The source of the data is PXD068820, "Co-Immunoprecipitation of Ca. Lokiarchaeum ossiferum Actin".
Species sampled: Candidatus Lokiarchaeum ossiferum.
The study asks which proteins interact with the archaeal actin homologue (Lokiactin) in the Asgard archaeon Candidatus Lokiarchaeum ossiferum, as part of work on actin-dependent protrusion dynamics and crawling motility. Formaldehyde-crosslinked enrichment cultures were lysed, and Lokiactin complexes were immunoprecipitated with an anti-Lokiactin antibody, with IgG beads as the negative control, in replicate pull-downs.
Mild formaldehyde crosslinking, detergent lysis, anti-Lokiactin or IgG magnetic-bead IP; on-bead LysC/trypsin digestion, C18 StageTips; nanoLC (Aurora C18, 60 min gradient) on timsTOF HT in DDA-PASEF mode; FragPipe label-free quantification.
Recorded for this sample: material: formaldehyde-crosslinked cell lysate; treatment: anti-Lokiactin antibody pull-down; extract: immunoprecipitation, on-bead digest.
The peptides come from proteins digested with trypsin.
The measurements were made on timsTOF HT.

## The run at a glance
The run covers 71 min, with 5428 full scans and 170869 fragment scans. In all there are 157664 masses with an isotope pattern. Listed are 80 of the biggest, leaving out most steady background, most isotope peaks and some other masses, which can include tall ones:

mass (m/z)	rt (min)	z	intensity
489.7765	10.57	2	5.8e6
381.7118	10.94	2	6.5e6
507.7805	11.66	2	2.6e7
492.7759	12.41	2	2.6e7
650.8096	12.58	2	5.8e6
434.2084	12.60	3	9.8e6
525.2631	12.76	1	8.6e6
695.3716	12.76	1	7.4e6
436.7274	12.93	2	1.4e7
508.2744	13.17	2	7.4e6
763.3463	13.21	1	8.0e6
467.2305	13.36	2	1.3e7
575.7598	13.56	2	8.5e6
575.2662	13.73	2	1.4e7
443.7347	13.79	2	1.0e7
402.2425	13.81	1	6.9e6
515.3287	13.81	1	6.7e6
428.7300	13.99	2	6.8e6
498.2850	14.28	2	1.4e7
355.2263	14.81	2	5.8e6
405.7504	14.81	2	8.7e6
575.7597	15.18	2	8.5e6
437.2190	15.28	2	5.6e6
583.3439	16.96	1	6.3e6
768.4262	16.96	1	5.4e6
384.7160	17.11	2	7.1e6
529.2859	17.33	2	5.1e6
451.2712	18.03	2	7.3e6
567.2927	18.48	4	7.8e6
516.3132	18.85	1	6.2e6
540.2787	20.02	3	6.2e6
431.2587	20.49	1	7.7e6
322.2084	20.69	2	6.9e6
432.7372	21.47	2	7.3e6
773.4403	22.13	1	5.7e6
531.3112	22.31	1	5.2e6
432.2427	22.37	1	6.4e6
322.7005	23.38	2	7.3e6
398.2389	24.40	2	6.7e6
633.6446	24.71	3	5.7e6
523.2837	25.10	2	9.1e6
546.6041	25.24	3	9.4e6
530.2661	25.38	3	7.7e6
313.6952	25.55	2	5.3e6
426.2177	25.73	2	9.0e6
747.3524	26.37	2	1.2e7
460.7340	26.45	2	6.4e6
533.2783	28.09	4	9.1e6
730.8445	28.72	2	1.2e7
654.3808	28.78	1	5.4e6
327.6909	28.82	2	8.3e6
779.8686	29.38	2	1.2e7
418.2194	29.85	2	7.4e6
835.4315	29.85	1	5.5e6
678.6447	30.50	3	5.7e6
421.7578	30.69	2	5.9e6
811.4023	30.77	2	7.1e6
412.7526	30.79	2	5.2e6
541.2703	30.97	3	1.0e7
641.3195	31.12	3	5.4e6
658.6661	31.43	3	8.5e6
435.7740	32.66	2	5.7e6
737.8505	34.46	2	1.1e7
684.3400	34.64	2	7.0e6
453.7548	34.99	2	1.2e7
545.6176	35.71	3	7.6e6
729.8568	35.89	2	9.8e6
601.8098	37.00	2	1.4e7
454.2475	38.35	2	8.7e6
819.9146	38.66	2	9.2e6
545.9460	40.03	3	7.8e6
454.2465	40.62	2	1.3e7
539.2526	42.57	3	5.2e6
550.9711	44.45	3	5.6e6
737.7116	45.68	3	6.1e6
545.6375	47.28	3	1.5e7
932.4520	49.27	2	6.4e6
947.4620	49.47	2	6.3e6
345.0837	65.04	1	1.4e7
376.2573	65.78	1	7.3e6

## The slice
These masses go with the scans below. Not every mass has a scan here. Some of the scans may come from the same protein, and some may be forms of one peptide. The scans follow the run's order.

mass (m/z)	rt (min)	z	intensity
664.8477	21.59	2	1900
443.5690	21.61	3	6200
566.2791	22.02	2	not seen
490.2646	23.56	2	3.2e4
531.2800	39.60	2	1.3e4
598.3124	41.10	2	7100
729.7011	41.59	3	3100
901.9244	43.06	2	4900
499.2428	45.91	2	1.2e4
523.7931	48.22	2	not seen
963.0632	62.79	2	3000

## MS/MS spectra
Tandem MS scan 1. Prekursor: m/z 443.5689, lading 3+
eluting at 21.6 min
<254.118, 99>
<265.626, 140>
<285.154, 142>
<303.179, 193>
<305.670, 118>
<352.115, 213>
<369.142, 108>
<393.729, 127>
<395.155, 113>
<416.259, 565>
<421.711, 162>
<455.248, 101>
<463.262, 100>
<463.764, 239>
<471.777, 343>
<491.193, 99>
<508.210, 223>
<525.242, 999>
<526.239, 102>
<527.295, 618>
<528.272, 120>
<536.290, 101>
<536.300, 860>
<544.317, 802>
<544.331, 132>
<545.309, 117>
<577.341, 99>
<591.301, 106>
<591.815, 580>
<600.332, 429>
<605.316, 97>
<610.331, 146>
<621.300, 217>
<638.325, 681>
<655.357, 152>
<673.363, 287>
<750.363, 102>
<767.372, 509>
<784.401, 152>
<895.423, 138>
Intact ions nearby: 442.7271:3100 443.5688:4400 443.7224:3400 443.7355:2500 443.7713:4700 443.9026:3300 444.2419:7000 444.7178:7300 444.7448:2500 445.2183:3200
Fragment ions: 303.179 [y2]; 416.259 [y3]; 544.317 [y4]; 673.363 [y5]; 393.729 [y6++]; 471.777 [y7++]; 536.300 [y8++]; 600.332 [y9++]; 527.295 [y4-NH3]; 655.357 [y5-H2O]; 463.262 [y7-NH3++]; 591.815 [y9-NH3++]; 369.142 [b3-H2O]; 525.242 [b4-H2O]; 638.325 [b5-H2O]; 767.372 [b6-H2O]; 895.423 [b7-H2O]
ID: EQERLEQIQR
Chance of being right: 0.99
Source protein: Uncharacterized protein (NEF87_003829, A0ABY6HVL2)

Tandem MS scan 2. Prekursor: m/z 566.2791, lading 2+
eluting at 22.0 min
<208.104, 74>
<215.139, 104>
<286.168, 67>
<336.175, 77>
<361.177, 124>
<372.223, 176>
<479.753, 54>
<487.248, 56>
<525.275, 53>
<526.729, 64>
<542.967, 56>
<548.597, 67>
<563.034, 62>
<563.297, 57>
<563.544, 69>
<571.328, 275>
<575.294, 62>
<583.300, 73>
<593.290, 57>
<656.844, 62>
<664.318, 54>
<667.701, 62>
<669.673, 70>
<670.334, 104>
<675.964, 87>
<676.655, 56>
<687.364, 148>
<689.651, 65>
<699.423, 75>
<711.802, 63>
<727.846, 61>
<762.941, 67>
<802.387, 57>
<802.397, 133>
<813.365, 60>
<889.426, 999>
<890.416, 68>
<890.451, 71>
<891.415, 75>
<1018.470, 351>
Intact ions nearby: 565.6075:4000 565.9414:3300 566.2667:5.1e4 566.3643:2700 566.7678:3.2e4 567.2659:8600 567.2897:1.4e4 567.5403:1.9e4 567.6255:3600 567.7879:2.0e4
Fragment ions: 372.223 [y3]; 487.248 [y4]; 687.364 [y6]; 802.397 [y7]; 889.426 [y8]; 1018.470 [y9]; 670.334 [y6-NH3]; 215.139 [a2]
ID: IESDLSDPQK
Chance of being right: 0.99
Source protein: Acyltransferase (NEF87_000964, A0ABY6HMD7)

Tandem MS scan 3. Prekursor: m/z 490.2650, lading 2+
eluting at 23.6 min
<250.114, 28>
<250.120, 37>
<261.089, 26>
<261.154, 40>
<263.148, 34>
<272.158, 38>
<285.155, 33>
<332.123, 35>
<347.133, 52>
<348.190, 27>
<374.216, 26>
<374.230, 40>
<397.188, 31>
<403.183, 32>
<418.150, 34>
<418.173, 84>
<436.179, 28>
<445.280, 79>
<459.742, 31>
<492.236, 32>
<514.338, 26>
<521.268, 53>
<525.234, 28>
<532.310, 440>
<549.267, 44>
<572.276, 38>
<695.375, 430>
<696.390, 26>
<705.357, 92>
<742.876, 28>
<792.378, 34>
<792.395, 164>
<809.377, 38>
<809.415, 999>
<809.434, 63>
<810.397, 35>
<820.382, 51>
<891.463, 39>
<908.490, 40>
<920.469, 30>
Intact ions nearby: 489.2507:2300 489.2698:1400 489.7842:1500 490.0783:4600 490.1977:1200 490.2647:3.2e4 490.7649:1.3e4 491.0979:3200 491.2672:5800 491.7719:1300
Fragment ions: 261.154 [y2]; 445.280 [y4]; 532.310 [y5]; 695.375 [y6]; 348.190 [y6++]; 809.415 [y7]; 908.490 [y8]; 285.155 [b3]; 792.395 [y7-NH3]; 891.463 [y8-NH3]; 272.158 [int(SAI)]
ID: AVNYSAINK
Chance of being right: 0.99
Source protein: Uncharacterized protein (NEF87_002070, A0ABY6HQW4)

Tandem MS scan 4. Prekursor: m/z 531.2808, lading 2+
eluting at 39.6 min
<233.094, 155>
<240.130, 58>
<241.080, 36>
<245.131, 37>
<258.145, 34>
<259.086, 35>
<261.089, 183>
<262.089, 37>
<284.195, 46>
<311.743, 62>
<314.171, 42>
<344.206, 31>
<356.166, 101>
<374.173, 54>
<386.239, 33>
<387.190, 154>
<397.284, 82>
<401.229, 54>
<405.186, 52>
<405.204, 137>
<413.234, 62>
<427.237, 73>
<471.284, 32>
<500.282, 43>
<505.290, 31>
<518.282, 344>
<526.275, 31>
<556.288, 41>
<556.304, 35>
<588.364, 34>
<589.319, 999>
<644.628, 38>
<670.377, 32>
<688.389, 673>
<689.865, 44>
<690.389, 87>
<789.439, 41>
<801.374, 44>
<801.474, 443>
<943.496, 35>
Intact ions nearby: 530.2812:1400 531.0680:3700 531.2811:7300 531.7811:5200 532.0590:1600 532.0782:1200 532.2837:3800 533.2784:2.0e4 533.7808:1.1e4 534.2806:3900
Fragment ions: 405.204 [y3]; 518.282 [y4]; 589.319 [y5]; 688.389 [y6]; 801.474 [y7]; 261.089 [b2]; 374.173 [b3]; 258.145 [y2-H2O]; 387.190 [y3-H2O]; 670.377 [y6-H2O]; 356.166 [b3-H2O]; 526.275 [b5-H2O]; 233.094 [a2]; 245.131 [int(ML)]; 284.195 [int(LVA)]; 314.171 [int(ALE)]; 397.284 [int(LVAL)]
ID: EMLVALEEK
Chance of being right: 0.99
Source protein: Uncharacterized protein (NEF87_002070, A0ABY6HQW4)

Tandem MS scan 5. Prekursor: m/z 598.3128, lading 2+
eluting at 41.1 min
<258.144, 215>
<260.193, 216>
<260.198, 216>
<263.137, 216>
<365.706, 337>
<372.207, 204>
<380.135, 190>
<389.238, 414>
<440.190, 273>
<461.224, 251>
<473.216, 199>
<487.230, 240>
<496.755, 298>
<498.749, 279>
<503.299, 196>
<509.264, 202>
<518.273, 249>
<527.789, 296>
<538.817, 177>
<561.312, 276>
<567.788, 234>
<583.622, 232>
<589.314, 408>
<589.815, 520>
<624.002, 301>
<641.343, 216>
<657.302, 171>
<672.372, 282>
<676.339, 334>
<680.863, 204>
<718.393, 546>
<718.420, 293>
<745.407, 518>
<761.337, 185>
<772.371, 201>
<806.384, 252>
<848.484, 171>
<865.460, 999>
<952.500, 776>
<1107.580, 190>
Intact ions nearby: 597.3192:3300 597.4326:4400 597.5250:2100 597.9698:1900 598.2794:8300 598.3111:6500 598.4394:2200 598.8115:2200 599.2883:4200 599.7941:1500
Fragment ions: 260.198 [y2]; 389.238 [y3]; 718.393 [y6]; 865.460 [y7]; 952.500 [y8]; 372.207 [y3-NH3]; 518.273 [y9-H2O++]; 589.314 [prec-H2O++]; 589.815 [prec-H2O++ M+1]
ID: AATSFSELEIK
Chance of being right: 0.99
Source protein: Acyltransferase (NEF87_000964, A0ABY6HMD7)

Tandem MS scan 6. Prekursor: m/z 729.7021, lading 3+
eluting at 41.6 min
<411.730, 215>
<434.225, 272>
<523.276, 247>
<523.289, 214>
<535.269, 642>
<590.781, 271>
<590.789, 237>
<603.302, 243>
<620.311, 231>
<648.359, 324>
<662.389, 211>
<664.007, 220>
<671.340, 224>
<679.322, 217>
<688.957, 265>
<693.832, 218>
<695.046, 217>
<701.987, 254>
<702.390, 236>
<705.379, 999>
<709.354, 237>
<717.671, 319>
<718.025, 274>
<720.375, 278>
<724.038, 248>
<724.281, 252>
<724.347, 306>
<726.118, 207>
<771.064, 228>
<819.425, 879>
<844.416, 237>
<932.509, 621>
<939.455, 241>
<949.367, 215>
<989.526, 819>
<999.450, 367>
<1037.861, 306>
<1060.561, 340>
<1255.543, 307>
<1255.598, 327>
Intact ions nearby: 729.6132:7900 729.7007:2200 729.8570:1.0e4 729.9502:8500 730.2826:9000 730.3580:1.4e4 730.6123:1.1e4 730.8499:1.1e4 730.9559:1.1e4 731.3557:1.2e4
Fragment ions: 535.269 [y5]; 648.359 [y6]; 705.379 [y7]; 819.425 [y8]; 932.509 [y9]; 989.526 [y10]; 1060.561 [y11]; 939.455 [b7]; 1255.598 [b11]; 679.322 [b5-H2O]; 590.781 [b10-H2O++]
ID: FKEEYLESTAGLNGISTEAK
Chance of being right: 0.90
Source protein: Uncharacterized protein (NEF87_003829, A0ABY6HVL2)

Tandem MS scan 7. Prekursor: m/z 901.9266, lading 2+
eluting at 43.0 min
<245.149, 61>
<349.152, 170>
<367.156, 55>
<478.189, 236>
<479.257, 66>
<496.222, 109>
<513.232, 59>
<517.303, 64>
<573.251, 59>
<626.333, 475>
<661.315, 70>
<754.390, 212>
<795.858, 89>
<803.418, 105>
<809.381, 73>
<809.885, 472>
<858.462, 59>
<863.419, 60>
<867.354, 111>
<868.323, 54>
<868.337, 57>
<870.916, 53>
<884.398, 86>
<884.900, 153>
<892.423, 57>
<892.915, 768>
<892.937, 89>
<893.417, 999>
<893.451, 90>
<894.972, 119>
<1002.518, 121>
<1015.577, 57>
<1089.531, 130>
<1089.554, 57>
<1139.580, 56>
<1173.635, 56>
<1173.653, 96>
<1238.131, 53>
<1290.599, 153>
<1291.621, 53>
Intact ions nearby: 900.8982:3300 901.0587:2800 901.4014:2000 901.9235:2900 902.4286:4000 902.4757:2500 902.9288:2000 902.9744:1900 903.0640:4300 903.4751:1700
Fragment ions: 479.257 [y4]; 626.333 [y5]; 754.390 [y6]; 1002.518 [y8]; 1089.531 [y9]; 1290.599 [y11]; 809.381 [y14++]; 513.232 [b5]; 367.156 [b4-NH3]; 892.915 [prec-H2O++]; 893.417 [prec-NH3++]
ID: QGPTESNSTFQFGFQK
Chance of being right: 0.90
Source protein: Uncharacterized protein (NEF87_003829, A0ABY6HVL2)

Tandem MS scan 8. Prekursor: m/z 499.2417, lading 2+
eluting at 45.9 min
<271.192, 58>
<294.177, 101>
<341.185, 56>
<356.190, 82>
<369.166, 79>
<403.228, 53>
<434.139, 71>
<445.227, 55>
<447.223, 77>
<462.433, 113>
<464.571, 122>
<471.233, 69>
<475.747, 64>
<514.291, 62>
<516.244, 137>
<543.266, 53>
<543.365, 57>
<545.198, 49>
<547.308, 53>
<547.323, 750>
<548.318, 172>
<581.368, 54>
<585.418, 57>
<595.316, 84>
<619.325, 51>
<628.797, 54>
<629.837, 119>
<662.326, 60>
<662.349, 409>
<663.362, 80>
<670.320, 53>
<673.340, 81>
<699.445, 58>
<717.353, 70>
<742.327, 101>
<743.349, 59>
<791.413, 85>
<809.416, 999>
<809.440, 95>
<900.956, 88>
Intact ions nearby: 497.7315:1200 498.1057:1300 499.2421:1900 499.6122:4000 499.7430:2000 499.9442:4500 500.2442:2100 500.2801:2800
Fragment ions: 294.177 [y2]; 547.323 [y5]; 662.349 [y6]; 809.416 [y7]; 791.413 [y7-H2O]
ID: GMFDGPVFK
Chance of being right: 0.95
Source protein: Uncharacterized protein (NEF87_002070, A0ABY6HQW4)

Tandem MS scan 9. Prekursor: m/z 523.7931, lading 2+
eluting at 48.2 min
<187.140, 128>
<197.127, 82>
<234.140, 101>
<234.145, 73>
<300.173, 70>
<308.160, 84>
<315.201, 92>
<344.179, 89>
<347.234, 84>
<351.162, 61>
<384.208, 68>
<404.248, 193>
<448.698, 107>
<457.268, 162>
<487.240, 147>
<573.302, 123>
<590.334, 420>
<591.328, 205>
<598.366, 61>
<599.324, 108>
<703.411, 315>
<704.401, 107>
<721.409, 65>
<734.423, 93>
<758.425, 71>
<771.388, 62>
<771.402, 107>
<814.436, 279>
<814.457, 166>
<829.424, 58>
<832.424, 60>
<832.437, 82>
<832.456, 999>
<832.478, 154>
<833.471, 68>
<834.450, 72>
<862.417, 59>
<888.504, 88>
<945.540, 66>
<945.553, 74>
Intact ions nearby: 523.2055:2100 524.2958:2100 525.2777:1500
Fragment ions: 234.145 [y2]; 347.234 [y3]; 404.248 [y4]; 590.334 [y5]; 703.411 [y6]; 832.456 [y7]; 945.540 [y8]; 344.179 [b3]; 457.268 [b4]; 573.302 [y5-NH3]; 814.436 [y7-H2O]; 197.127 [b2-H2O]; 300.173 [int(IW)]
ID: TLEIWGISK
Chance of being right: 0.99
Source protein: Uncharacterized protein (NEF87_003829, A0ABY6HVL2)

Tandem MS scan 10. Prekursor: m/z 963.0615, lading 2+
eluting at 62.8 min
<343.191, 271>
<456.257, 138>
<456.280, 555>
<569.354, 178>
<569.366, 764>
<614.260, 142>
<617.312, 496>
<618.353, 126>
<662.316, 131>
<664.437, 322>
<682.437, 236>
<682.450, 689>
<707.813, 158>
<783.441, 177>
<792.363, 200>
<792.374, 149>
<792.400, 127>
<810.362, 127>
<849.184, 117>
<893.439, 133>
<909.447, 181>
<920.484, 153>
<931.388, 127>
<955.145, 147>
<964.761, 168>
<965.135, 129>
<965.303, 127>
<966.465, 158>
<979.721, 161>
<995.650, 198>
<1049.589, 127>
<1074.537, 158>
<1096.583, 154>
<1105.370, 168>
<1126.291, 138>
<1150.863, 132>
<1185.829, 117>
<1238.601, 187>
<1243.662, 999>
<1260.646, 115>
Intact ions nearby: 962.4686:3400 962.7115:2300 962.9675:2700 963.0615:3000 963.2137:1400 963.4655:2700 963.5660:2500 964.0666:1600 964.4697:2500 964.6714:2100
Fragment ions: 792.400 [y7]; 1243.662 [y12]; 456.280 [b5]; 569.366 [b6]; 682.450 [b7]; 783.441 [y15-NH3++]; 664.437 [b7-H2O]
ID: LTGAIILPAIAVPDQTFGK
Chance of being right: 0.55
Source protein: Acyltransferase (NEF87_000964, A0ABY6HMD7), if the peptide is right

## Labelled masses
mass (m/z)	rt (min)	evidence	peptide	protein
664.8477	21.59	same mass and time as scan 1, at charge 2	EQERLEQIQR	Uncharacterized protein (A0ABY6HVL2)
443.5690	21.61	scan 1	EQERLEQIQR	Uncharacterized protein (A0ABY6HVL2)
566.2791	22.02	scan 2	IESDLSDPQK	Acyltransferase (A0ABY6HMD7)
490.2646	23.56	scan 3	AVNYSAINK	Uncharacterized protein (A0ABY6HQW4)
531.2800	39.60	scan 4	EMLVALEEK	Uncharacterized protein (A0ABY6HQW4)
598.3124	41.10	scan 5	AATSFSELEIK	Acyltransferase (A0ABY6HMD7)
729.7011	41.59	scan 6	FKEEYLESTAGLNGISTEAK	Uncharacterized protein (A0ABY6HVL2)
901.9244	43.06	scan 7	QGPTESNSTFQFGFQK	Uncharacterized protein (A0ABY6HVL2)
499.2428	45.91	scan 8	GMFDGPVFK	Uncharacterized protein (A0ABY6HQW4)
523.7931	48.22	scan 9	TLEIWGISK	Uncharacterized protein (A0ABY6HVL2)
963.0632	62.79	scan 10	LTGAIILPAIAVPDQTFGK (uncertain)	Acyltransferase (A0ABY6HMD7), if the peptide is right

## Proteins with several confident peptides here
- Scans 1, 6, 7 and 9: 4 peptides of Uncharacterized protein (NEF87_003829, A0ABY6HVL2). These scans cover residues 196-215, 309-317, 347-362 and 465-474 of its 648 residues.
- Scans 2 and 5: 2 peptides of Acyltransferase (NEF87_000964, A0ABY6HMD7). These scans cover residues 395-404 and 443-453 of its 557 residues. Scan 10 may belong here too.
- Scans 3, 4 and 8: 3 peptides of Uncharacterized protein (NEF87_002070, A0ABY6HQW4). These scans cover residues 34-42, 109-117 and 125-133 of its 266 residues.